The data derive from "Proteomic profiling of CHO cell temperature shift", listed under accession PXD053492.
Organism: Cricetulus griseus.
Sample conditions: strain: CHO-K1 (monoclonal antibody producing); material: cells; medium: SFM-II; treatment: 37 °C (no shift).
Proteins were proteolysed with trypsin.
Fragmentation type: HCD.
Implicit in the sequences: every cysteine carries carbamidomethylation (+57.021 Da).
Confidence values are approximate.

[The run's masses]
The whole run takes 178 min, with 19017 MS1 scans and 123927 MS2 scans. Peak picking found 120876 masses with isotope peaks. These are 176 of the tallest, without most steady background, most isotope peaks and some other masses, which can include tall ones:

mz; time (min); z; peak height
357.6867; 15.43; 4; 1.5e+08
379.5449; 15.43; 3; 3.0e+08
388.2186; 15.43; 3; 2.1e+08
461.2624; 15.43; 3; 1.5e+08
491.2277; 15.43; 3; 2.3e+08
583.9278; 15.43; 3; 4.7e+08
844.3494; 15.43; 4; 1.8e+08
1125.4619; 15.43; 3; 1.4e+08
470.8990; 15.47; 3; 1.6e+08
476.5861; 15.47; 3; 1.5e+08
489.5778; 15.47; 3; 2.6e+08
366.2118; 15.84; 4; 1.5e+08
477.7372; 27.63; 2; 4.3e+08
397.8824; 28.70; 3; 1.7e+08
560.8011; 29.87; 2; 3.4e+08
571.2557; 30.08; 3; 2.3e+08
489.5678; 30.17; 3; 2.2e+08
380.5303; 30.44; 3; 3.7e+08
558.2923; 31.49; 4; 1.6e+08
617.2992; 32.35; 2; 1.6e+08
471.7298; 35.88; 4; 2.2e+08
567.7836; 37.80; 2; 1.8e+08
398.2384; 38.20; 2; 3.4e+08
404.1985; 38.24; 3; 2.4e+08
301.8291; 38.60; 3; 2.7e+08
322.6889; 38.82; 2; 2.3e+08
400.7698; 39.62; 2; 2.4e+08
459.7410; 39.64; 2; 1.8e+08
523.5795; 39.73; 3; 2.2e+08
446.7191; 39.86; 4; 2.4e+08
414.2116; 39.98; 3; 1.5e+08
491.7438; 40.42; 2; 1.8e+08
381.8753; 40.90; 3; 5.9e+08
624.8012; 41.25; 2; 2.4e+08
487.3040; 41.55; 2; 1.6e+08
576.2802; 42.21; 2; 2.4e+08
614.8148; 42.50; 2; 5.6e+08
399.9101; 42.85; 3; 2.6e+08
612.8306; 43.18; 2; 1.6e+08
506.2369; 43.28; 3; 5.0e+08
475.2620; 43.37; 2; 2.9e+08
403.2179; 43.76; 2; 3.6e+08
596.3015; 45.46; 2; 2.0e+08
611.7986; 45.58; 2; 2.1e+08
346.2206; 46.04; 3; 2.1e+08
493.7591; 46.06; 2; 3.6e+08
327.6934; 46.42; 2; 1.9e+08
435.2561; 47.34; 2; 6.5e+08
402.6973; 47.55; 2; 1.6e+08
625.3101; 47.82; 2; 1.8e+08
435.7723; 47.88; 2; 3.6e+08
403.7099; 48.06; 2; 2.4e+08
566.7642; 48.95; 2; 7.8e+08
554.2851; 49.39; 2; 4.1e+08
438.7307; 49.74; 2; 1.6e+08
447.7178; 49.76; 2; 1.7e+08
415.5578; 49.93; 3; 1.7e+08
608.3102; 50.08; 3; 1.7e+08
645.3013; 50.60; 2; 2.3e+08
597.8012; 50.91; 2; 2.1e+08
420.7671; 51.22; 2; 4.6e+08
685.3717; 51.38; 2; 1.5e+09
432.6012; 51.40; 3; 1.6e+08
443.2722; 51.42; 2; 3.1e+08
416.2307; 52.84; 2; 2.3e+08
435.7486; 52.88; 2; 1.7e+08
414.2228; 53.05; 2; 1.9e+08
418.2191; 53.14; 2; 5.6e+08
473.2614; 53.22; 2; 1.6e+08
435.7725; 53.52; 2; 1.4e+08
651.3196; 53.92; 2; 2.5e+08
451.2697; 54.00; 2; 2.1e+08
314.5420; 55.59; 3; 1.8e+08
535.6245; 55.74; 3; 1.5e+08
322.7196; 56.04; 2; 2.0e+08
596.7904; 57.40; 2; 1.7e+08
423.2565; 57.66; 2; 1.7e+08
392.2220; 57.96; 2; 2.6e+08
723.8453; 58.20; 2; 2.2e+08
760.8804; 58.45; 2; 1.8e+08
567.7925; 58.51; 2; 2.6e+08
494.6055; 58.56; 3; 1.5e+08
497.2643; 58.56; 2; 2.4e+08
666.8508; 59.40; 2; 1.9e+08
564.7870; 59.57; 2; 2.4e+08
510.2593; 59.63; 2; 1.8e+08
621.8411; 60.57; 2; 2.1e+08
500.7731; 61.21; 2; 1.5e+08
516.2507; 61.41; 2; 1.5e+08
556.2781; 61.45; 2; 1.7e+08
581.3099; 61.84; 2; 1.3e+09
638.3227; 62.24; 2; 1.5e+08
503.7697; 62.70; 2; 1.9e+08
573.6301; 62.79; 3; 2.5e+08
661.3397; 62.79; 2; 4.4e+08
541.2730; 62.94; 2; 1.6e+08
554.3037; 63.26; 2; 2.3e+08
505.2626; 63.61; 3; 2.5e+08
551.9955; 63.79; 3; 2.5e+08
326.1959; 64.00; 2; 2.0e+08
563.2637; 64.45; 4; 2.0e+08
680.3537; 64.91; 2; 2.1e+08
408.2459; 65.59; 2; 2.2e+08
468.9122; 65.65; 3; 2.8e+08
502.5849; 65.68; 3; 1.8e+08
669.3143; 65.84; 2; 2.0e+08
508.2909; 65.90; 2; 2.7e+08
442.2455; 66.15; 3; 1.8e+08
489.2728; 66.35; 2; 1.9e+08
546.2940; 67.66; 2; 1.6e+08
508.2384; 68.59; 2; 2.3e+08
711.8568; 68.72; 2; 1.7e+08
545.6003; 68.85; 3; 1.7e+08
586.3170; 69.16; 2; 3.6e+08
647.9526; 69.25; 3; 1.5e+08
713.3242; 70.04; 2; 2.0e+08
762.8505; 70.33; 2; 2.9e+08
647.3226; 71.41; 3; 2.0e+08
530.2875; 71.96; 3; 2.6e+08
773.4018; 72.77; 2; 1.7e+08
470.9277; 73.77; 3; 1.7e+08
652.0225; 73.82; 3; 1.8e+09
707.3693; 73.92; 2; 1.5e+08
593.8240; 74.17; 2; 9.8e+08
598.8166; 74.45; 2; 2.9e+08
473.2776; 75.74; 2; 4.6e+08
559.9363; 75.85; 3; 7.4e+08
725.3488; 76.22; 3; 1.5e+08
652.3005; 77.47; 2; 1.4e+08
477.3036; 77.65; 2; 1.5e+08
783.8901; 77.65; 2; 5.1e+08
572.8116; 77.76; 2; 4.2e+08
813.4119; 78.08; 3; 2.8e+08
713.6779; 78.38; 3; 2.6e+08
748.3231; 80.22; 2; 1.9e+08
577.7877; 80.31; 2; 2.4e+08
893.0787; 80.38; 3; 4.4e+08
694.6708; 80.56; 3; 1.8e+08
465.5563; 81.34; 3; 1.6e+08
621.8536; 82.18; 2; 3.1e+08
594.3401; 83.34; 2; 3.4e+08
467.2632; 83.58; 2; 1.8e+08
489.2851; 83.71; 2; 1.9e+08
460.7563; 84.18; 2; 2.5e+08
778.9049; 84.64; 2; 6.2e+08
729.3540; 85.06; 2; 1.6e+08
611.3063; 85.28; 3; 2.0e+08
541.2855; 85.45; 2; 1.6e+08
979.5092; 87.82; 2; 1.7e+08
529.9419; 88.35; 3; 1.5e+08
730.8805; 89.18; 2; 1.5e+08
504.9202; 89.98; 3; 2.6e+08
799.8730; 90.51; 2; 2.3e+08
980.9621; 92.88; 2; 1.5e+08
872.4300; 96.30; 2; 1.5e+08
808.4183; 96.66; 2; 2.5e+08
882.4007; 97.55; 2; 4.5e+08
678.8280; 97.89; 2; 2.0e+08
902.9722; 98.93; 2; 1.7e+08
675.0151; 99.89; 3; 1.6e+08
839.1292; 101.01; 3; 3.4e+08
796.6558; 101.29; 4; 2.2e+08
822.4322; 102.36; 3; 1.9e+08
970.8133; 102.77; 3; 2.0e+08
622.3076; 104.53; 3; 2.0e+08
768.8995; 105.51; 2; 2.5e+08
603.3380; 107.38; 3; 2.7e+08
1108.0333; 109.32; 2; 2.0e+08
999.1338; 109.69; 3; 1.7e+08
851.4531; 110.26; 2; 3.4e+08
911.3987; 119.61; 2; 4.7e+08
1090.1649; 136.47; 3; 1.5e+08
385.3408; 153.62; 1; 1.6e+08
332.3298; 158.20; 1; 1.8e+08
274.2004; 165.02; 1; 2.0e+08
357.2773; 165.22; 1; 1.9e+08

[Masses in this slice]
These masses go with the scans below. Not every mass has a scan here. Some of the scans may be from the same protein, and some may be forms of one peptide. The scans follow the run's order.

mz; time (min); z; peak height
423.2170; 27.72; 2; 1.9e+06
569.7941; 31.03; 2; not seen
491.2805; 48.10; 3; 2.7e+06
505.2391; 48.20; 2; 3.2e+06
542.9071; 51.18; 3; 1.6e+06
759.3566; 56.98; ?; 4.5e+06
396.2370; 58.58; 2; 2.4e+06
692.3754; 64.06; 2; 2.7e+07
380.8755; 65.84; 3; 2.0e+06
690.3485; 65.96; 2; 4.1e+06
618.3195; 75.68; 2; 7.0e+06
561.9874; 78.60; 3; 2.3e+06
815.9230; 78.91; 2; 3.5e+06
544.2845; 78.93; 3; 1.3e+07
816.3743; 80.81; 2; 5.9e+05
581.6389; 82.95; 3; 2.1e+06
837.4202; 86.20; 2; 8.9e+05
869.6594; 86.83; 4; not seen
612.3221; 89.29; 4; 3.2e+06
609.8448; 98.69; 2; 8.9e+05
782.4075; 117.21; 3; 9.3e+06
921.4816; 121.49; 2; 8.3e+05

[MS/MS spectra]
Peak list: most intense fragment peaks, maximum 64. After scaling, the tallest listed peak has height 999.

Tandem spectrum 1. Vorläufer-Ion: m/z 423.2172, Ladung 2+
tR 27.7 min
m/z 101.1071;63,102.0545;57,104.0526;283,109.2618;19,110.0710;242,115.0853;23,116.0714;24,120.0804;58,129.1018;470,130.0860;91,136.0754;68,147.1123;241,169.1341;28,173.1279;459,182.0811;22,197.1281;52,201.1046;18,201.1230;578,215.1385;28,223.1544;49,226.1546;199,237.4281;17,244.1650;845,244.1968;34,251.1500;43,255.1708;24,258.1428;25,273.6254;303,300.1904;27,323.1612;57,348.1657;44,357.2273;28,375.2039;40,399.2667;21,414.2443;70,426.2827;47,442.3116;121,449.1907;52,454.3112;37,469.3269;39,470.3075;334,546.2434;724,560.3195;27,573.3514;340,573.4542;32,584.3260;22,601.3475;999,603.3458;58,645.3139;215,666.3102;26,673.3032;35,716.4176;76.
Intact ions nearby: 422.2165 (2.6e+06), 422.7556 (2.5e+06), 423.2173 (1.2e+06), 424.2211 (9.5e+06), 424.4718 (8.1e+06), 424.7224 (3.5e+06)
Candidates, best first:
  TVVPGCGR [80%]
Protein: Tetraspanin (Cd151, A0A061IBK7), if the peptide is right
Peaks accounted for: y4 at 449.1907, y5 at 546.2434, y5²⁺ at 273.6254, y6 at 645.3139, y6²⁺ at 323.1612, b2 at 201.1230, b3 at 300.1904, a2 at 173.1279

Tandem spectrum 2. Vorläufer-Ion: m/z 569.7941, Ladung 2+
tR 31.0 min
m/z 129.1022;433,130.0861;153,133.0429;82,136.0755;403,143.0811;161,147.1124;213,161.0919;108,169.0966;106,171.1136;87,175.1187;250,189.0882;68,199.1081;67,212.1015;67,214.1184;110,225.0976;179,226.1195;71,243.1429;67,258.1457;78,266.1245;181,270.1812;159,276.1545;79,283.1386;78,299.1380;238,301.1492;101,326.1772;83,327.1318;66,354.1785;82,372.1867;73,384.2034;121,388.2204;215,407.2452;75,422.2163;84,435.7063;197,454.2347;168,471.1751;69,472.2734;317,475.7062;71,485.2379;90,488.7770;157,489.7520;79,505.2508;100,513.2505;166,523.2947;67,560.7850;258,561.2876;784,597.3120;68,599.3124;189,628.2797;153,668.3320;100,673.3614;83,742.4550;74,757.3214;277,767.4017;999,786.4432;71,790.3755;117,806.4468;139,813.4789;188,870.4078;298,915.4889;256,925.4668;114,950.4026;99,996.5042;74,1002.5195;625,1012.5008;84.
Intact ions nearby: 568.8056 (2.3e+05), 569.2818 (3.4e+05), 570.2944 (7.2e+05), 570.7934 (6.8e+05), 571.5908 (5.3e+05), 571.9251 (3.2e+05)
Candidates, best first:
  AAAGTPAPETPR [90%]
Protein: Scavenger receptor class F, member 2 (Scarf2, A0A8C2MXV0)
Peaks accounted for: y1 at 175.1187, y5 at 599.3124, y7 at 767.4017, y7²⁺ at 384.2034, y9 at 925.4668, y10 at 996.5042, b2 at 143.0811, b3 at 214.1184, b5 at 372.1867, y4-NH3 at 485.2379, y9-H2O²⁺ at 454.2347, y10-H2O²⁺ at 489.7520, b5-H2O at 354.1785, precursor-H2O²⁺ at 560.7850, precursor-NH3²⁺ at 561.2876, internal AAGT at 301.1492
Further peaks fit a co-eluting peptide: LGVIEDHSNR (2+, m/z 570.29): b2 at 171.1136, b3 at 270.1812, y4 at 513.2505, y5 at 628.2797, y6 at 757.3214, y7 at 870.4078

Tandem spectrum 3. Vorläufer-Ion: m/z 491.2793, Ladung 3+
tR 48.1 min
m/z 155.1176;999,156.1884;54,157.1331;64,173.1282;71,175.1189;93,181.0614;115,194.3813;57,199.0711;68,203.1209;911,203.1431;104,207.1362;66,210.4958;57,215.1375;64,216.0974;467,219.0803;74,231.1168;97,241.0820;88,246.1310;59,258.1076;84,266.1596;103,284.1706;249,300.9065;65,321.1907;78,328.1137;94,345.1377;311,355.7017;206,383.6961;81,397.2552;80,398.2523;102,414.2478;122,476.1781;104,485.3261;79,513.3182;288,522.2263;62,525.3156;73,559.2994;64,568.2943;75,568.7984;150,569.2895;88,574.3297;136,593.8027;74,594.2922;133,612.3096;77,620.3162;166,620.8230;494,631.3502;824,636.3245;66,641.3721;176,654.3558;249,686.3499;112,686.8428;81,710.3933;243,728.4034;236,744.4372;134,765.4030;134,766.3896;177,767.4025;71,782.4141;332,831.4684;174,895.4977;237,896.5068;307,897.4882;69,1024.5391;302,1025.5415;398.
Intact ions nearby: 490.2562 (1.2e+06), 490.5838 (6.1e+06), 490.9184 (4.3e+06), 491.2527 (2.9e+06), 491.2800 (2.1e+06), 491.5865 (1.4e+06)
Candidates, best first:
  RVASVQSLGGTGALR [99%]
Protein: Aspartate aminotransferase (Got1, G3GZZ0)
Peaks accounted for: y1 at 175.1189, y6 at 574.3297, y7 at 631.3502, y8 at 744.4372, y9 at 831.4684, b4 at 414.2478, b5 at 513.3182, b6 at 641.3721, b6²⁺ at 321.1907, b7 at 728.4034, y4-H2O at 398.2523, b7-H2O at 710.3933, b7-H2O²⁺ at 355.7017, internal GGT at 216.0974
Further peaks fit a co-eluting peptide: VMSQEIQEQLHK (3+, m/z 490.58): b2 at 231.1168, y2 at 284.1706, y3 at 397.2552, y4 at 525.3156, y5 at 654.3558, y6 at 782.4141, y7 at 895.4977, y8 at 1024.5391

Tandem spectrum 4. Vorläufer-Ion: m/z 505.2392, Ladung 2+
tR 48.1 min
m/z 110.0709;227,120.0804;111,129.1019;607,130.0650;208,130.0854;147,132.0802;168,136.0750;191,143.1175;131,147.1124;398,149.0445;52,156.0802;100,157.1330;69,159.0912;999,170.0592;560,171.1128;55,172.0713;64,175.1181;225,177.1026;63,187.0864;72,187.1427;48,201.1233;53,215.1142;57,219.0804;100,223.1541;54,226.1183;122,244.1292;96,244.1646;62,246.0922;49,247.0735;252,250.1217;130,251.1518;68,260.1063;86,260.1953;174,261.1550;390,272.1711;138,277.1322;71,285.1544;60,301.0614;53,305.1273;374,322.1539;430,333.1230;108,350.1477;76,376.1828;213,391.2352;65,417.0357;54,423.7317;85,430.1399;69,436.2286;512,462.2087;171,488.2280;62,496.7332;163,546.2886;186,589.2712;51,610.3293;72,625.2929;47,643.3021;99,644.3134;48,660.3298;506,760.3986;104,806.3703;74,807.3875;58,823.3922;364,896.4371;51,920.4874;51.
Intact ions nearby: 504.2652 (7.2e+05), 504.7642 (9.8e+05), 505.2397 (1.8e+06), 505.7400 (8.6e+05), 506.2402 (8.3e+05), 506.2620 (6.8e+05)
Candidates, best first:
  WYNGIDNK [99%]
Protein: Aspartate aminotransferase (Got1, G3GZZ0)
Peaks accounted for: y1 at 147.1124, y2 at 261.1550, y3 at 376.1828, y5 at 546.2886, y6 at 660.3298, y7 at 823.3922, b2 at 350.1477, y1-H2O at 129.1019, y1-NH3 at 130.0854, y2-NH3 at 244.1292, y6-NH3 at 643.3021, y7-NH3 at 806.3703, a2 at 322.1539, internal GI-CO at 143.1175, internal GI at 171.1128, internal NG at 172.0713, internal NGI at 285.1544, immonium Y at 136.0750, immonium W at 159.0912

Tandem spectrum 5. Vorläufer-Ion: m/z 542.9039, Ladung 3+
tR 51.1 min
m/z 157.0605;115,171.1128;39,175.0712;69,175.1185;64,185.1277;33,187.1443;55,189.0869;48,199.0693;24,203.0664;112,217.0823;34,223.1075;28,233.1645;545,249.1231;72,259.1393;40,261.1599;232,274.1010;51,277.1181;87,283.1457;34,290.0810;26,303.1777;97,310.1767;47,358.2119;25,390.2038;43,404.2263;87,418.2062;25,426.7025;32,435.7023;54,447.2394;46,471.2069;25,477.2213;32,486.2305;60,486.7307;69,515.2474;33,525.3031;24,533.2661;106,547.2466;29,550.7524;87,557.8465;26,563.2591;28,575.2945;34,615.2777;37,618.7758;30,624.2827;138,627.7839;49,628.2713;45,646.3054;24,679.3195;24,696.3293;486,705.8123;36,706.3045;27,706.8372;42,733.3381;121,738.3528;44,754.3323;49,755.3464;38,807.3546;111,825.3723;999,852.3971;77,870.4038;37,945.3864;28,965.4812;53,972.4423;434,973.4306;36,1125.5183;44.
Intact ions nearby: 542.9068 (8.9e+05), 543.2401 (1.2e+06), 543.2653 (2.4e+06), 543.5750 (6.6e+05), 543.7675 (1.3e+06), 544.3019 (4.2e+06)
Candidates, best first:
  ESYFETHSVEDAGR [99%]
Protein: Tetratricopeptide repeat protein 5 isoform X5 (Ttc5, A0A9J7EVF4)
Peaks accounted for: y1 at 175.1185, y3 at 303.1777, y4 at 418.2062, y5 at 547.2466, y6 at 646.3054, y7 at 733.3381, y8 at 870.4038, y8²⁺ at 435.7023, y9²⁺ at 486.2305, y10²⁺ at 550.7524, y11²⁺ at 624.2827, y12²⁺ at 705.8123, b2 at 217.0823, y8-H2O at 852.3971, y8-H2O²⁺ at 426.7025, y9-H2O²⁺ at 477.2213, y11-H2O²⁺ at 615.2777, b2-H2O at 199.0693, a2 at 189.0869, y9²⁺ M+1 at 486.7307
Further peaks fit a co-eluting peptide: IFEYETQR (2+, m/z 543.27): b2 at 261.1599, b3 at 390.2038, y3 at 404.2263, y4 at 533.2661, y5 at 696.3293, y6 at 825.3723, y7 at 972.4423

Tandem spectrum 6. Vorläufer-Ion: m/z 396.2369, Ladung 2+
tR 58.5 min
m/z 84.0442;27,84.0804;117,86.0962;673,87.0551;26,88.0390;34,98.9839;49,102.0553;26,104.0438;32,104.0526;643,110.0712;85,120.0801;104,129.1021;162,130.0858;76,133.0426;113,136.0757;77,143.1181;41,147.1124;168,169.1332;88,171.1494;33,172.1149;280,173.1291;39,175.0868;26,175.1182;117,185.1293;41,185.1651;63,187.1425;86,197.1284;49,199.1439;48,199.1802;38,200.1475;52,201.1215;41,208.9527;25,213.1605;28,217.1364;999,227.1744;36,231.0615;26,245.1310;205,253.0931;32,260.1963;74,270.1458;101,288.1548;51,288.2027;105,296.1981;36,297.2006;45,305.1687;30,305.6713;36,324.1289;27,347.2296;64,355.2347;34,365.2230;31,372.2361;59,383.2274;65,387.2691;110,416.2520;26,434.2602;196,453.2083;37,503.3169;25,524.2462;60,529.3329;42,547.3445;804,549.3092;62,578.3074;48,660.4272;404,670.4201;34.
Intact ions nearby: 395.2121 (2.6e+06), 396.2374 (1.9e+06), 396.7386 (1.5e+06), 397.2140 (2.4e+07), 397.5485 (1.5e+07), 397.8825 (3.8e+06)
Candidates, best first:
  MLLSSIK [99%]
Protein: Inositol-1-monophosphatase (Impa1, A0A8C2N6V6)
Peaks accounted for: y1 at 147.1124, y2 at 260.1963, y3 at 347.2296, y4 at 434.2602, y5 at 547.3445, y6 at 660.4272, b2 at 245.1310, y1-H2O at 129.1021, y1-NH3 at 130.0858, y4-H2O at 416.2520, y5-H2O at 529.3329, a2 at 217.1364, internal LS-CO at 173.1291, internal LL-CO at 199.1802, internal LS at 201.1215, internal LL at 227.1744, internal LSS-H2O at 270.1458, internal LSS at 288.1548, immonium K-NH3 at 84.0804, immonium L/I at 86.0962, immonium M at 104.0526

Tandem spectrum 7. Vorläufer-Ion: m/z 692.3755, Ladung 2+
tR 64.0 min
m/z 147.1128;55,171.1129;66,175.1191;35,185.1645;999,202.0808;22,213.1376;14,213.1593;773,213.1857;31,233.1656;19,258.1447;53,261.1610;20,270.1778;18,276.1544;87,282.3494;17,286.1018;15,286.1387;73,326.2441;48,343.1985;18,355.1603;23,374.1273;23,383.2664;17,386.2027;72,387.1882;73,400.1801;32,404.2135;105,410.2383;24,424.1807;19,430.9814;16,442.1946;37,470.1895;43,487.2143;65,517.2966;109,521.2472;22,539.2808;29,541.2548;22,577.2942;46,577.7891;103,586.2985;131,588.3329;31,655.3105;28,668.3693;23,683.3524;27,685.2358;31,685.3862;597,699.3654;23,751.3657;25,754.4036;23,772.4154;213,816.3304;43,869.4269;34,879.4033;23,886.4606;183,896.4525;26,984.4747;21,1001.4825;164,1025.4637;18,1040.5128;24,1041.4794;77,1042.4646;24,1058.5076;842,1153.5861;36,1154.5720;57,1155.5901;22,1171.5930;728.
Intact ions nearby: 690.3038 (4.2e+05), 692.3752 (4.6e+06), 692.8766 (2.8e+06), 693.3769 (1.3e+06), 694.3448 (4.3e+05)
Candidates, best first:
  LVLGDNSPALQEK [99%]
Protein: Aspartate aminotransferase (Got1, G3GZZ0)
Peaks accounted for: y1 at 147.1128, y2 at 276.1544, y3 at 404.2135, y4 at 517.2966, y5 at 588.3329, y6 at 685.3862, y6²⁺ at 343.1985, y7 at 772.4154, y8 at 886.4606, y9 at 1001.4825, y10 at 1058.5076, y11 at 1171.5930, y11²⁺ at 586.2985, b2 at 213.1593, b3 at 326.2441, b4 at 383.2664, b7 at 699.3654, y2-H2O at 258.1447, y3-H2O at 386.2027, y3-NH3 at 387.1882, y7-H2O at 754.4036, y8-NH3 at 869.4269, y10-NH3 at 1041.4794, y10-NH3²⁺ at 521.2472, y11-H2O at 1153.5861, y11-NH3 at 1154.5720, y11-H2O²⁺ at 577.2942, y11-NH3²⁺ at 577.7891, a2 at 185.1645, internal LG at 171.1129, internal NS at 202.0808, internal LGD at 286.1387, internal GDNS at 374.1273, internal LGDN at 400.1801, internal PALQ at 410.2383, internal PALQE at 539.2808

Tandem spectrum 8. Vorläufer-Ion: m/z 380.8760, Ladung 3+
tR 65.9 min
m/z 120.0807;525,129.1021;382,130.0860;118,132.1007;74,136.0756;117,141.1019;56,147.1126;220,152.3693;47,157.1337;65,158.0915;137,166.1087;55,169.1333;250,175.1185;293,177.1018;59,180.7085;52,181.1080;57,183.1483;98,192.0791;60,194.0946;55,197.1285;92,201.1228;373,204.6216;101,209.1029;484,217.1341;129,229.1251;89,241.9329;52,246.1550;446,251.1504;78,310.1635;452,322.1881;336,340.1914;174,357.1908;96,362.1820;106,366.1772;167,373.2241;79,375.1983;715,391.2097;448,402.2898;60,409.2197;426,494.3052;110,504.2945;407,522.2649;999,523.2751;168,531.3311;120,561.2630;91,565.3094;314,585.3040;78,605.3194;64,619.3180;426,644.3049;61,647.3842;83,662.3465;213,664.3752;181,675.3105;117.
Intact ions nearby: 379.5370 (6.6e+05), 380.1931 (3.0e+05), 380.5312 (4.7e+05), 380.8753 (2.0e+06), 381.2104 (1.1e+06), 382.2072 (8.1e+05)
Candidates, best first:
  AHLSLPFEAR [99%]
Protein: Galectin (Lgals8, G3HWD9)
Peaks accounted for: y1 at 175.1185, y2 at 246.1550, y3 at 375.1983, y4 at 522.2649, y5 at 619.3180, y5²⁺ at 310.1635, b2 at 209.1029, b3 at 322.1881, b4 at 409.2197, y1-NH3 at 158.0915, y3-H2O at 357.1908, b4-H2O at 391.2097, b5-H2O at 504.2945, a2 at 181.1080, internal LS at 201.1228, internal HL at 251.1504, immonium F at 120.0807

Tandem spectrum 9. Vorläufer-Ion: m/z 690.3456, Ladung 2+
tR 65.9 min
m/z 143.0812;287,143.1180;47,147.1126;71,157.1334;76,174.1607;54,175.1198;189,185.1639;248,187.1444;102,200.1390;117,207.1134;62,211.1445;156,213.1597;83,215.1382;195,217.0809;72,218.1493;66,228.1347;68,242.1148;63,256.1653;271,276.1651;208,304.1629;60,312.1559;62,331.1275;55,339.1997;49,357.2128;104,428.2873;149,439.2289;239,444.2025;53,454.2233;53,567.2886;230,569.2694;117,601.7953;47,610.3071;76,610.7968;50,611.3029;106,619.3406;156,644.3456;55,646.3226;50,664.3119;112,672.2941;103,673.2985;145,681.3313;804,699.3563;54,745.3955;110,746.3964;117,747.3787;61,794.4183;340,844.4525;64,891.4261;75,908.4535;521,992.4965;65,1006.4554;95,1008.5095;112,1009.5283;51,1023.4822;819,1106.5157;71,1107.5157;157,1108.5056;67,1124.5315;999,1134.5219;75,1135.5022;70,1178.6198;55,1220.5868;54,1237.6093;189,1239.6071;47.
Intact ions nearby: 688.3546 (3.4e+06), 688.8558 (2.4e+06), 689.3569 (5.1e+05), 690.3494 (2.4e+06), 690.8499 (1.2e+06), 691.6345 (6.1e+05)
Candidates, best first:
  AALTDNLNQYTR [99%]
Protein: Kynurenine--oxoglutarate transaminase 3 (Kyat3, A0A9J7FAV6)
Peaks accounted for: y1 at 175.1198, y2 at 276.1651, y3 at 439.2289, y4 at 567.2886, y5 at 681.3313, y6 at 794.4183, y7 at 908.4535, y8 at 1023.4822, y9 at 1124.5315, y10 at 1237.6093, b2 at 143.0812, b3 at 256.1653, b4 at 357.2128, y5-NH3 at 664.3119, y7-NH3 at 891.4261, y8-NH3 at 1006.4554, y9-H2O at 1106.5157, y9-NH3 at 1107.5157, y10-NH3 at 1220.5868, y10-H2O²⁺ at 610.3071, y10-NH3²⁺ at 610.7968, y11-NH3²⁺ at 646.3226, b4-H2O at 339.1997, b5-H2O at 454.2233, internal LT-CO at 187.1444, internal NL-CO at 200.1390, internal LT at 215.1382, internal TD at 217.0809, internal NL at 228.1347

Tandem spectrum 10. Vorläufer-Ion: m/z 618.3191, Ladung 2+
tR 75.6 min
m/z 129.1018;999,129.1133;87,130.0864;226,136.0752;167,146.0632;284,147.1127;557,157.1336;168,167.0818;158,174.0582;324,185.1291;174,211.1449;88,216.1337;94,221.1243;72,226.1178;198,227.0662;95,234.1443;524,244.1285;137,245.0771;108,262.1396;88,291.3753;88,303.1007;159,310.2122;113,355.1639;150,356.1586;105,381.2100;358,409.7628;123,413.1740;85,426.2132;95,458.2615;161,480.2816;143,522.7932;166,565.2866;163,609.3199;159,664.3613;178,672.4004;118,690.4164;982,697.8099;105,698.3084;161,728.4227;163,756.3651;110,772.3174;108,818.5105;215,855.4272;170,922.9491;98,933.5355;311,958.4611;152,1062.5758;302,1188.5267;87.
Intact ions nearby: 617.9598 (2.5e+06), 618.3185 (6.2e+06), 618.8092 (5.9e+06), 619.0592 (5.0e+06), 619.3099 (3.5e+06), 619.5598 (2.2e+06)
Candidates, best first:
  [Acetyl]-MEDKPLVFSK [99%]
Protein: Transmembrane protein (H671_4g13125, A0A061I2J5)
Peaks accounted for: y1 at 147.1127, y2 at 234.1443, y3 at 381.2100, y4 at 480.2816, y6 at 690.4164, y7 at 818.5105, y7²⁺ at 409.7628, y8 at 933.5355, y9 at 1062.5758, b1 at 174.0582, b2 at 303.1007, b6 at 756.3651, b7 at 855.4272, y1-H2O at 129.1018, y1-NH3 at 130.0864, y2-H2O at 216.1337, y6-H2O at 672.4004, y8-H2O²⁺ at 458.2615, y9-H2O²⁺ at 522.7932, a1 at 146.0632, precursor-H2O²⁺ at 609.3199, internal PL at 211.1449, internal ED-H2O at 227.0662, internal DK at 244.1285, internal ED at 245.0771, internal PLV at 310.2122

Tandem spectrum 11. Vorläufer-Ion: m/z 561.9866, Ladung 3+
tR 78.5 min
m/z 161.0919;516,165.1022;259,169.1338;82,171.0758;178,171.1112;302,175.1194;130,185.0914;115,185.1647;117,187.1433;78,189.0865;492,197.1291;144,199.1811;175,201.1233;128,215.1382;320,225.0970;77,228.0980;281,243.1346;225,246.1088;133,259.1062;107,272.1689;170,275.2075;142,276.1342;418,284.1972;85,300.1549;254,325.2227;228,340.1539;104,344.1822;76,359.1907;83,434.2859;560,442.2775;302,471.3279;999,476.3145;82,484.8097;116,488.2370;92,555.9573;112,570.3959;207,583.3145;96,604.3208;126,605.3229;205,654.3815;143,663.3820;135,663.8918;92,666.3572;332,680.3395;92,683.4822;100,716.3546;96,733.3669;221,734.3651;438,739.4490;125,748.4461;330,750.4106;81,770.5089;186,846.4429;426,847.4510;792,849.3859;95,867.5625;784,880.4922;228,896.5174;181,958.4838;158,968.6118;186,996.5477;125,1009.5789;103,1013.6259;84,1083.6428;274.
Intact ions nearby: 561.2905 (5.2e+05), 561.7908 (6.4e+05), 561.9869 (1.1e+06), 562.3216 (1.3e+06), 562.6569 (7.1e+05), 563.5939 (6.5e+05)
Candidates, best first:
  STGLELDTPSLVPVKK [99%]
Protein: Serine/threonine-protein phosphatase 1 regulatory subunit 10 (I79_013162, G3HQQ7)
Peaks accounted for: y2 at 275.2075, y4 at 471.3279, y5 at 570.3959, y6 at 683.4822, y7 at 770.5089, y8 at 867.5625, y8²⁺ at 434.2859, y9 at 968.6118, y9²⁺ at 484.8097, y10 at 1083.6428, y12²⁺ at 663.3820, y14²⁺ at 748.4461, b2 at 189.0865, b3 at 246.1088, b4 at 359.1907, b5 at 488.2370, b7 at 716.3546, y12-H2O²⁺ at 654.3815, b2-H2O at 171.0758, b3-H2O at 228.0980, b6-H2O at 583.3145, a2 at 161.0919, internal VP-CO at 169.1338, internal GL at 171.1112, internal PS at 185.0914, internal VP at 197.1291, internal SL at 201.1233, internal GLE at 300.1549, internal PVK at 325.2227
Further peaks fit a co-eluting peptide: LETIGSVFTR (2+, m/z 561.81): y1 at 175.1194, b2 at 243.1346, b3 at 344.1822, y6 at 666.3572, b8 at 847.4510, y8 at 880.4922

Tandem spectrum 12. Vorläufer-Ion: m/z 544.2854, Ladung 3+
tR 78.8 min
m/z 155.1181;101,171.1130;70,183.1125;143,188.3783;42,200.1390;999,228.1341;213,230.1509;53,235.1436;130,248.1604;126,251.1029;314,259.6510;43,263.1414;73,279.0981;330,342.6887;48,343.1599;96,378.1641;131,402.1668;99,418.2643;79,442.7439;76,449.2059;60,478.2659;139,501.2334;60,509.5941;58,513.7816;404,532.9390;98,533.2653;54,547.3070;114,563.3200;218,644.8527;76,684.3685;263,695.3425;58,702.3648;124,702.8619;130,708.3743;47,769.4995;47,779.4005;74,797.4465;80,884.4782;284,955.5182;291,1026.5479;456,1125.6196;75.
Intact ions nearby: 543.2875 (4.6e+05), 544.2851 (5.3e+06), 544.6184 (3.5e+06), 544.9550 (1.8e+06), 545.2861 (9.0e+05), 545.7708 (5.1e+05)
Candidates, best first:
  NLDYVAASIHEAVTK [99%]
Protein: Aspartate aminotransferase (Got1, G3GZZ0)
Peaks accounted for: y2 at 248.1604, y4 at 418.2643, y5 at 547.3070, y6 at 684.3685, y6²⁺ at 342.6887, y7 at 797.4465, y8 at 884.4782, y8²⁺ at 442.7439, y9 at 955.5182, y9²⁺ at 478.2659, y10 at 1026.5479, y10²⁺ at 513.7816, y11 at 1125.6196, y11²⁺ at 563.3200, y12²⁺ at 644.8527, y13²⁺ at 702.3648, b2 at 228.1341, b3 at 343.1599, y2-H2O at 230.1509, a2 at 200.1390, internal VA at 171.1130, internal DY-CO at 251.1029, internal DY at 279.0981, internal DYV at 378.1641, y13²⁺ M+1 at 702.8619

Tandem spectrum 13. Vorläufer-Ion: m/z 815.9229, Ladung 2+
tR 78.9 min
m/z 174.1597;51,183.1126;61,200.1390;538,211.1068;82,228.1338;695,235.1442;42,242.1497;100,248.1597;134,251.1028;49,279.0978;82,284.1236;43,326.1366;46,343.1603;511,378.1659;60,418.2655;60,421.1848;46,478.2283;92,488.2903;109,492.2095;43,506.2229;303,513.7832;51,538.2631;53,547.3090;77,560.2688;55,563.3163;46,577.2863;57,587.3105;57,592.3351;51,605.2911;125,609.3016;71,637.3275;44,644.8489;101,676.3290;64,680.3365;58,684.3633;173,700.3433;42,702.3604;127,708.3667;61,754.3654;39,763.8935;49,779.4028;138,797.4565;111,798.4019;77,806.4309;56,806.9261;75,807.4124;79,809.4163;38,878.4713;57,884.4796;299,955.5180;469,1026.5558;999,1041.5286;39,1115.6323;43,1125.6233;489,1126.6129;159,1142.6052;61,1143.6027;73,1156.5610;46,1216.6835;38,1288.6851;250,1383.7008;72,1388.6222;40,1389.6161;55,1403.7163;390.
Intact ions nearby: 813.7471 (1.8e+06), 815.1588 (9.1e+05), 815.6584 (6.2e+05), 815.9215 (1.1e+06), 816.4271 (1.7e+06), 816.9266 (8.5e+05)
The same neutral mass as scan 12, in a different charge state and at about the same time. Shared peaks include scan 12's y8, y9, y10, y10²⁺, y11, y11²⁺, y12²⁺ and y13²⁺.
Candidates, best first:
  NLDYVAASIHEAVTK [99%]
Protein: Aspartate aminotransferase (Got1, G3GZZ0)
Peaks accounted for: y2 at 248.1597, y4 at 418.2655, y5 at 547.3090, y6 at 684.3633, y7 at 797.4565, y8 at 884.4796, y9 at 955.5180, y10 at 1026.5558, y10²⁺ at 513.7832, y11 at 1125.6233, y11²⁺ at 563.3163, y12 at 1288.6851, y12²⁺ at 644.8489, y13 at 1403.7163, y13²⁺ at 702.3604, b2 at 228.1338, b3 at 343.1603, b4 at 506.2229, b5 at 605.2911, b6 at 676.3290, b2-NH3 at 211.1068, b3-NH3 at 326.1366, a2 at 200.1390, a4 at 478.2283, precursor-H2O²⁺ at 806.9261, precursor-NH3²⁺ at 807.4124, internal VAA at 242.1497, internal DY-CO at 251.1028, internal DY at 279.0978, internal DYV at 378.1659

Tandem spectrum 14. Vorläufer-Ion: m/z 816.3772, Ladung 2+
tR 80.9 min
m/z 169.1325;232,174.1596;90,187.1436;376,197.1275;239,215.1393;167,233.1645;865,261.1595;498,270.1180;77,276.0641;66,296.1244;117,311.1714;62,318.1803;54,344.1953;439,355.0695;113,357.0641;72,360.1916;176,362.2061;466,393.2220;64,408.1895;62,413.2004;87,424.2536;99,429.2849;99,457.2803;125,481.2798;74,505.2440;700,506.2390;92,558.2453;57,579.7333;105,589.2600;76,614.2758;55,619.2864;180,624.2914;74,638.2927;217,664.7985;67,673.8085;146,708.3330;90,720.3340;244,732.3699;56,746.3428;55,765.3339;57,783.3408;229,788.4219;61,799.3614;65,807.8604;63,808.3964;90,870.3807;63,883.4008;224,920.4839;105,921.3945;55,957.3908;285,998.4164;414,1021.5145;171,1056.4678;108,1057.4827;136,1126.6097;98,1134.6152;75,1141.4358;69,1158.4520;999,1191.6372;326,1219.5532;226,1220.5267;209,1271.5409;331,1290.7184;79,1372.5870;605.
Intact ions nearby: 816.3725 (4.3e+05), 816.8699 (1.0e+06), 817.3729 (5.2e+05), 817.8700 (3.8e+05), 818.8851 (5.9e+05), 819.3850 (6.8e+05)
Candidates, best first:
  DTPVYVSSPTWENH [80%]
Protein: Aspartate aminotransferase (Got1, G3GZZ0), if the peptide is right
Peaks accounted for: y2 at 270.1180, y6 at 783.3408, y7 at 870.3807, y8 at 957.3908, y9 at 1056.4678, y10 at 1219.5532, y12²⁺ at 708.3330, b4 at 413.2004, y6-H2O at 765.3339, b3-H2O at 296.1244, b5-H2O at 558.2453, precursor-NH3²⁺ at 807.8604

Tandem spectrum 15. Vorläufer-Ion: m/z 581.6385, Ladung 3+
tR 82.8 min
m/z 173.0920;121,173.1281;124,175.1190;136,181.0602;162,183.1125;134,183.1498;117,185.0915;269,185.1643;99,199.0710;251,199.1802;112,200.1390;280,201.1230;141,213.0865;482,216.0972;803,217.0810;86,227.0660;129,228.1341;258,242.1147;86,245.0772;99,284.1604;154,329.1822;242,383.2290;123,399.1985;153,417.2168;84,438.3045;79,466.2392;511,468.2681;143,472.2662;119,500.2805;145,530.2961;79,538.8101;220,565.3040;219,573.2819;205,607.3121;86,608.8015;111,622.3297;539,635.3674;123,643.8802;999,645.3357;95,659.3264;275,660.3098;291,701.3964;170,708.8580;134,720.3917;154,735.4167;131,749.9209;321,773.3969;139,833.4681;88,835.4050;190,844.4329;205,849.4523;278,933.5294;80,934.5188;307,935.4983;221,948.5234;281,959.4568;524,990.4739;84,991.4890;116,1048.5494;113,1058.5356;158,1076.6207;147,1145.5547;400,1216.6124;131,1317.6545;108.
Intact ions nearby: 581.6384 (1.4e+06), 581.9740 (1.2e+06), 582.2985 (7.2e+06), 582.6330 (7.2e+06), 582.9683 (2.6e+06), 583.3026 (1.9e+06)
Candidates, best first:
  EDPDPLKVNLGVGAYR [99%]
Protein: Aspartate aminotransferase (Got1, G3GZZ0)
Peaks accounted for: y1 at 175.1190, y4 at 466.2392, y5 at 565.3040, y6 at 622.3297, y7 at 735.4167, y8 at 849.4523, y9 at 948.5234, y10 at 1076.6207, y10²⁺ at 538.8101, y12²⁺ at 643.8802, y13²⁺ at 701.3964, y14²⁺ at 749.9209, y14³⁺ at 500.2805, b2 at 245.0772, y10-NH3²⁺ at 530.2961, y12-NH3²⁺ at 635.3674, b2-H2O at 227.0660, b9-H2O at 990.4739, b13-NH3 at 1317.6545, b13-NH3²⁺ at 659.3264, a2 at 217.0810, internal VGA at 228.1341, internal PLKV at 438.3045

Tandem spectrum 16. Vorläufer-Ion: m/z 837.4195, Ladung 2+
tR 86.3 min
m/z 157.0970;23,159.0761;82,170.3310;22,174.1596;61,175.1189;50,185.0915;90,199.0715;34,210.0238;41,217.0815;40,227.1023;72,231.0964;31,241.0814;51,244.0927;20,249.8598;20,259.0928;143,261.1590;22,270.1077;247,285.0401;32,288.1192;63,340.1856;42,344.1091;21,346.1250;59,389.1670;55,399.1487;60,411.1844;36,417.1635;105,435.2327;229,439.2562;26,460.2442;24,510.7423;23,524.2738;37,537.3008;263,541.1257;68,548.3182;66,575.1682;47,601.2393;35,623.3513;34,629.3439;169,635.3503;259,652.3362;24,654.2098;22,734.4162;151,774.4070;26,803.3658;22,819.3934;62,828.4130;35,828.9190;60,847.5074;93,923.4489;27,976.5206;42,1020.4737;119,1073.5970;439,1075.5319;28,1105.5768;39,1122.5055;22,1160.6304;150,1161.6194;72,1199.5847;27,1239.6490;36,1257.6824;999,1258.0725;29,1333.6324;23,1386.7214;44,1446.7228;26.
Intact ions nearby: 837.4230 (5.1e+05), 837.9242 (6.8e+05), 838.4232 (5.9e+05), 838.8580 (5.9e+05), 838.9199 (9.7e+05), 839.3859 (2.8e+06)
Candidates, best first:
  ASEEPSPELVSLPYR [99%]
Protein: Chromatin assembly factor 1 subunit B (Chaf1b, A0A9J7G1Q4)
Peaks accounted for: y1 at 175.1189, y3 at 435.2327, y4 at 548.3182, y5 at 635.3503, y6 at 734.4162, y7 at 847.5074, y9 at 1073.5970, y9²⁺ at 537.3008, y10 at 1160.6304, y11 at 1257.6824, y11²⁺ at 629.3439, y12 at 1386.7214, b2 at 159.0761, b3 at 288.1192, b4 at 417.1635, b6 at 601.2393, b3-H2O at 270.1077, b4-H2O at 399.1487, a4 at 389.1670, precursor-H2O²⁺ at 828.4130, internal PS-CO at 157.0970, internal PS at 185.0915, internal SE-H2O at 199.0715, internal SE at 217.0815, internal EP at 227.1023, internal EE-CO at 231.0964, internal EE-H2O at 241.0814, internal EE at 259.0928, internal PEL at 340.1856, internal SEE at 346.1250, internal EPSP at 411.1844, internal PELV at 439.2562, internal PSPEL at 524.2738, precursor-H2O²⁺ M+1 at 828.9190

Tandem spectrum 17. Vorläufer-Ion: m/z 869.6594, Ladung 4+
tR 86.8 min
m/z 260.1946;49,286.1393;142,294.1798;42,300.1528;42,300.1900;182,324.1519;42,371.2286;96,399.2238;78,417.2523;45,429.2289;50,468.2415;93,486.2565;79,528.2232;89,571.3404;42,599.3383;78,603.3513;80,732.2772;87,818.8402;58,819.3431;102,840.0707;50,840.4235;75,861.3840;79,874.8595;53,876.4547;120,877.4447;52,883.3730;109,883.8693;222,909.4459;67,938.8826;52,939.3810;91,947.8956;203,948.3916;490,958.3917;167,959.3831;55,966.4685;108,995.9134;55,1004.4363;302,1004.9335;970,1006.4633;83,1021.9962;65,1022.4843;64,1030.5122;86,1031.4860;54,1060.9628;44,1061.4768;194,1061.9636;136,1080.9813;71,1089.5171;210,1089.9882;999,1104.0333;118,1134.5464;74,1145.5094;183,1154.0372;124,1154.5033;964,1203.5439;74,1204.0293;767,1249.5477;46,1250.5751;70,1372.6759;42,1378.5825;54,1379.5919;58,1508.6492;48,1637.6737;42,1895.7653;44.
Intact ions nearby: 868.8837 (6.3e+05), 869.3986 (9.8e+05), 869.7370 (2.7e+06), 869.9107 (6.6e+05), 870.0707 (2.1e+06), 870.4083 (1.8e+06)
Candidates, best first:
  MNDNKEPEPITFQDEDEAQLNKENWTVIK [90%]
Protein: Chromatin assembly factor 1 subunit B (Chaf1b, A0A9J7G1Q4)
Peaks accounted for: y2 at 260.1946, y16²⁺ at 966.4685, y17²⁺ at 1030.5122, y18²⁺ at 1104.0333, y21³⁺ at 840.0707, y23²⁺ at 1372.6759, b8 at 958.3917, b9²⁺ at 528.2232, b25²⁺ at 1508.6492, y17-NH3²⁺ at 1021.9962
Further peaks fit a co-eluting peptide: SIVEGIIEEEEEDEEGSESVNKR (3+, m/z 869.40): b3 at 300.1900, y3 at 417.2523, b5 at 486.2565, b6 at 599.3383, y5 at 603.3513, y8 at 876.4547

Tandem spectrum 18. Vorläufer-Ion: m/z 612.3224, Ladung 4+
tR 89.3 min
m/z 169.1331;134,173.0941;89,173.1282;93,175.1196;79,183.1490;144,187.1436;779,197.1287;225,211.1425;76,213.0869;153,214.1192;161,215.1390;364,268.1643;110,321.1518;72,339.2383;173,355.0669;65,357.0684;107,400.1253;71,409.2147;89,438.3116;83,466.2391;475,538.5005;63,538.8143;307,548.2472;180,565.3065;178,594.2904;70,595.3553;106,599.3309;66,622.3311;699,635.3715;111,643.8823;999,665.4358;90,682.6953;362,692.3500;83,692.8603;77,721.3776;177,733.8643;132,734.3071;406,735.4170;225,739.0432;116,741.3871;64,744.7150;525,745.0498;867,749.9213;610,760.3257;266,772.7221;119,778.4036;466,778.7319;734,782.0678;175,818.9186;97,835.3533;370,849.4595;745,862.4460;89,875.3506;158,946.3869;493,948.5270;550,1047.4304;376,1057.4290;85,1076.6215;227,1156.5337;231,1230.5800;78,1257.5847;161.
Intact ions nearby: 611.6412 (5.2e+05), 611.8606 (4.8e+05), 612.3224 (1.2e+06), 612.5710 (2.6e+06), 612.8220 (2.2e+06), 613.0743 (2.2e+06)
Against scan 15, the neutral mass is about 703.37 Da heavier. Recurring here: that scan's y6, y7, y8, y9, y10, y10²⁺, y12²⁺ and y14²⁺.
Candidates, best first:
  LTADFREDPDPLKVNLGVGAYR [99%]
Protein: Aspartate aminotransferase (Got1, G3GZZ0)
Peaks accounted for: y1 at 175.1196, y3 at 409.2147, y4 at 466.2391, y5 at 565.3065, y6 at 622.3311, y7 at 735.4170, y8 at 849.4595, y9 at 948.5270, y10 at 1076.6215, y10²⁺ at 538.8143, y11²⁺ at 595.3553, y12²⁺ at 643.8823, y14²⁺ at 749.9213, y18³⁺ at 682.6953, y20³⁺ at 744.7150, y21³⁺ at 778.4036, b2 at 215.1390, b11 at 1257.5847, y2-NH3 at 321.1518, y12-NH3²⁺ at 635.3715, b2-H2O at 197.1287, b3-H2O at 268.1643, a2 at 187.1436, internal TA at 173.0941, internal PL-CO at 183.1490, internal PL at 211.1425, internal DP at 213.0869, internal VN at 214.1192, internal PLK at 339.2383, internal DFRE at 548.2472, internal PLKVNL at 665.4358, y20³⁺ M+1 at 745.0498, y21³⁺ M+1 at 778.7319

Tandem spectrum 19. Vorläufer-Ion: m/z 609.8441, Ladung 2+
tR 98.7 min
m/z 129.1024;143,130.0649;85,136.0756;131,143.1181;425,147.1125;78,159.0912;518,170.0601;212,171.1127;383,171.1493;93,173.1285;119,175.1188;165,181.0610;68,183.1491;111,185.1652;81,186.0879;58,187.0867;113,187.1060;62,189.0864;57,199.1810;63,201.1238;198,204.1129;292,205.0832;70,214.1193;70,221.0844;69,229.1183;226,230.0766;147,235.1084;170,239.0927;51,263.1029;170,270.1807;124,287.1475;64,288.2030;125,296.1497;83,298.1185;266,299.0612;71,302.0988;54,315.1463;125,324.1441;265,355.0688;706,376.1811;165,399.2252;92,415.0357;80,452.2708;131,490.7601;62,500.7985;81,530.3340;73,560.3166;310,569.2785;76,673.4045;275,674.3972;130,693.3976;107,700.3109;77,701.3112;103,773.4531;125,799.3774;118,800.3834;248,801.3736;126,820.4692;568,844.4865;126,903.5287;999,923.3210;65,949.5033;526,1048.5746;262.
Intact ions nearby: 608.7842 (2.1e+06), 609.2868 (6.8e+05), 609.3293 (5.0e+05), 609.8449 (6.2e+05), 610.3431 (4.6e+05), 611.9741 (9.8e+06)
Candidates, best first:
  AVVEFLSNLAR [99%]
Protein: Chromatin assembly factor 1 subunit B (Chaf1b, A0A9J7G1Q4)
Peaks accounted for: y1 at 175.1188, y5 at 560.3166, y6 at 673.4045, y7 at 820.4692, y8 at 949.5033, y9 at 1048.5746, b2 at 171.1127, b3 at 270.1807, b4 at 399.2252, a2 at 143.1181

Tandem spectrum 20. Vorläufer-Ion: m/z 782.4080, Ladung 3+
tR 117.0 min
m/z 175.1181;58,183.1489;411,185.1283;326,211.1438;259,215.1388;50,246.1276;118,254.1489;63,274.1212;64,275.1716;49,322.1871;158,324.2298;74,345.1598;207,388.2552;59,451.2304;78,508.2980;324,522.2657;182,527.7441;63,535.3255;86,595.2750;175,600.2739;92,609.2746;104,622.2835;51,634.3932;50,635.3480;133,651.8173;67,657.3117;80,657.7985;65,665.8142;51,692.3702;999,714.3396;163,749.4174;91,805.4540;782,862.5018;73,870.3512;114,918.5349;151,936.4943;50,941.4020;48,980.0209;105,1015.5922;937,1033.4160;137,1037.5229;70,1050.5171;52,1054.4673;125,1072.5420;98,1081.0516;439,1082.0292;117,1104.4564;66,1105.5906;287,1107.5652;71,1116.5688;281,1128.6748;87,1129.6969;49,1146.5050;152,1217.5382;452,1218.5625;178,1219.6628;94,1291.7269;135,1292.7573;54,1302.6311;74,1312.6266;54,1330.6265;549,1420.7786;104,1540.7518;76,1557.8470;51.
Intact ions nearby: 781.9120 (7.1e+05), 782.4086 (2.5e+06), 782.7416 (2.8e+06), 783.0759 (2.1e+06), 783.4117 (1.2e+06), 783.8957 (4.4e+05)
Candidates, best first:
  IASDSSLNHEYLPILGLAEFR [99%]
Protein: Aspartate aminotransferase (Got1, G3GZZ0)
Peaks accounted for: y1 at 175.1181, y2 at 322.1871, y3 at 451.2304, y4 at 522.2657, y5 at 635.3480, y6 at 692.3702, y7 at 805.4540, y8 at 918.5349, y9 at 1015.5922, y9²⁺ at 508.2980, y10 at 1128.6748, y11 at 1291.7269, y12 at 1420.7786, y13 at 1557.8470, y16²⁺ at 936.4943, y17²⁺ at 980.0209, y18²⁺ at 1037.5229, y19²⁺ at 1081.0516, y20²⁺ at 1116.5688, b2 at 185.1283, b10 at 1054.4673, b10²⁺ at 527.7441, b11 at 1217.5382, b11²⁺ at 609.2746, b12 at 1330.6265, b12²⁺ at 665.8142, b13²⁺ at 714.3396, b14 at 1540.7518, y19-NH3²⁺ at 1072.5420, y20-H2O²⁺ at 1107.5652, b3-H2O at 254.1489, b11-H2O²⁺ at 600.2739, b12-H2O at 1312.6266, b12-NH3²⁺ at 657.3117, a12 at 1302.6311, internal LP-CO at 183.1489, internal LP at 211.1438, internal LPI at 324.2298

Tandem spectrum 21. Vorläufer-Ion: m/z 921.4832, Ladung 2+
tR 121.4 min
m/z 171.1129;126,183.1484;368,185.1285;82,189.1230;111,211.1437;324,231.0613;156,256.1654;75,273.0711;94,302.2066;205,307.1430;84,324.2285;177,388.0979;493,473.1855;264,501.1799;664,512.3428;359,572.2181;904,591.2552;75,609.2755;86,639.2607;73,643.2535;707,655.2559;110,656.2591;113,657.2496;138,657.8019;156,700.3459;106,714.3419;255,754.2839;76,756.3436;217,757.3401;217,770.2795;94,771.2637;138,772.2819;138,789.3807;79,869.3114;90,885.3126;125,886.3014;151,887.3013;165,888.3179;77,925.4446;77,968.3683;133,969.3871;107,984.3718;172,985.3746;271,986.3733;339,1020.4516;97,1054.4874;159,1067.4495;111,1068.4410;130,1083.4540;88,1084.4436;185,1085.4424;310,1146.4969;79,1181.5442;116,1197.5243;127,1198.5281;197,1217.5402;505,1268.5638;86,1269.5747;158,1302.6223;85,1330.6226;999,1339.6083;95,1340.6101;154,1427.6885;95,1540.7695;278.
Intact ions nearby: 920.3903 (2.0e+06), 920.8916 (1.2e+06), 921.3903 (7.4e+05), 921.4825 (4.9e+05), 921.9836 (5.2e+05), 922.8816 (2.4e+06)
Compared with scan 20, this peptide measures about 503.25 Da lighter. The peaks in common include scan 20's b2, b10, b11, b11²⁺, b12, b13²⁺ and b14. Moved by the same mass: scan 20's y6 to 189.1230 (y2 here), y7 to 302.2066 (y3 here), y9 to 512.3428 (y5 here).
Candidates, best first:
  IASDSSLNHEYLPILGL [99%]
Protein: Aspartate aminotransferase (Got1, G3GZZ0)
Peaks accounted for: y2 at 189.1230, y3 at 302.2066, y5 at 512.3428, b2 at 185.1285, b9 at 925.4446, b10 at 1054.4874, b11 at 1217.5402, b11²⁺ at 609.2755, b12 at 1330.6226, b13 at 1427.6885, b13²⁺ at 714.3419, b14 at 1540.7695, y2-H2O at 171.1129, internal LPI at 324.2285

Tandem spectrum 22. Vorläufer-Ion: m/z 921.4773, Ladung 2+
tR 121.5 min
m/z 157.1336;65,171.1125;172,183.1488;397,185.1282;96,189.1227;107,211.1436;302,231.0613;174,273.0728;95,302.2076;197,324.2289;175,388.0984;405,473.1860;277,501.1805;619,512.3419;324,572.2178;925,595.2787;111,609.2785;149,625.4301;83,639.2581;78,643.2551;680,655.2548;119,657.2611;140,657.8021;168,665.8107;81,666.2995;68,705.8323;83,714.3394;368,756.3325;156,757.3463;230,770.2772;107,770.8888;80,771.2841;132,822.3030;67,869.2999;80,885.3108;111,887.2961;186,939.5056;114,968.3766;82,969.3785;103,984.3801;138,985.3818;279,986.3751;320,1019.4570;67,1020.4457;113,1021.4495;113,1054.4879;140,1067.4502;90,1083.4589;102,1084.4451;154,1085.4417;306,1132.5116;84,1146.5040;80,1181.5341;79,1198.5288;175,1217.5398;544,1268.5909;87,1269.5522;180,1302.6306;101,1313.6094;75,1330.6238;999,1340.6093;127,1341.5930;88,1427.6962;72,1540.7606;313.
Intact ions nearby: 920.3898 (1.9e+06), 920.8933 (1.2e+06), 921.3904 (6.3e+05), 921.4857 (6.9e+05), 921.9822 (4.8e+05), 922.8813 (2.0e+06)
Same precursor as scan 21 and at about the same time. Shared peaks include that scan's b11²⁺, b12, b13, b13²⁺, b14, y2, y3 and y5.
Candidates, best first:
  IASDSSLNHEYLPILGL [75%]
Protein: Aspartate aminotransferase (Got1, G3GZZ0), if the peptide is right
Peaks accounted for: y2 at 189.1227, y3 at 302.2076, y5 at 512.3419, y6 at 625.4301, b2 at 185.1282, b10 at 1054.4879, b11 at 1217.5398, b11²⁺ at 609.2785, b12 at 1330.6238, b12²⁺ at 665.8107, b13 at 1427.6962, b13²⁺ at 714.3394, b14 at 1540.7606, b14²⁺ at 770.8888, y2-H2O at 171.1125, b12-NH3 at 1313.6094, b13-NH3²⁺ at 705.8323, a2 at 157.1336, a12 at 1302.6306, internal LPI at 324.2289

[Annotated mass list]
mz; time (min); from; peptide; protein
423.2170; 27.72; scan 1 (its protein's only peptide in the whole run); TVVPGCGR (uncertain); Cd151, if the peptide is right (rests on one peptide)
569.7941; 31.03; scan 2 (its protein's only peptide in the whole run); AAAGTPAPETPR; Scarf2 (rests on one peptide)
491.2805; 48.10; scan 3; RVASVQSLGGTGALR; Got1
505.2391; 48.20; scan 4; WYNGIDNK; Got1
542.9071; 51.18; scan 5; ESYFETHSVEDAGR; Ttc5
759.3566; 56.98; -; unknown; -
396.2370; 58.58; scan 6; MLLSSIK; Impa1
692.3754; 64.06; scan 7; LVLGDNSPALQEK; Got1
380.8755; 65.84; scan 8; AHLSLPFEAR; Lgals8
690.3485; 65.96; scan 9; AALTDNLNQYTR; Kyat3
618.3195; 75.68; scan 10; [Acetyl]-MEDKPLVFSK; Transmembrane protein (A0A061I2J5)
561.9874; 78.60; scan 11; STGLELDTPSLVPVKK; Serine/threonine-protein phosphatase 1 regulatory subunit 10 (G3HQQ7)
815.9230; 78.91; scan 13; NLDYVAASIHEAVTK; Got1
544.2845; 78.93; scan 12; NLDYVAASIHEAVTK; Got1
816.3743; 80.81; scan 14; DTPVYVSSPTWENH (uncertain); Got1, if the peptide is right
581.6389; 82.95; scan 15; EDPDPLKVNLGVGAYR; Got1
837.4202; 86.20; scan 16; ASEEPSPELVSLPYR; Chaf1b
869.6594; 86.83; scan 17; MNDNKEPEPITFQDEDEAQLNKENWTVIK; Chaf1b
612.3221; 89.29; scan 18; LTADFREDPDPLKVNLGVGAYR; Got1
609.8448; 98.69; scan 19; AVVEFLSNLAR; Chaf1b
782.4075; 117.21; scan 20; IASDSSLNHEYLPILGLAEFR; Got1
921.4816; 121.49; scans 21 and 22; IASDSSLNHEYLPILGL; Got1

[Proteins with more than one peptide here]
- Scans 3, 4, 7, 12, 13, 15, 18, 20 and 21: 8 peptides of Aspartate aminotransferase (Got1, G3GZZ0). These scans cover residues 21-42, 61-81, 87-114, 123-130 and 397-411 of its 413 residues. Scans 14 and 22 may belong here too.
- Scans 16, 17 and 19: 3 peptides of Chromatin assembly factor 1 subunit B (Chaf1b, A0A9J7G1Q4). These scans cover residues 54-64, 95-123 and 309-323 of its 699 residues.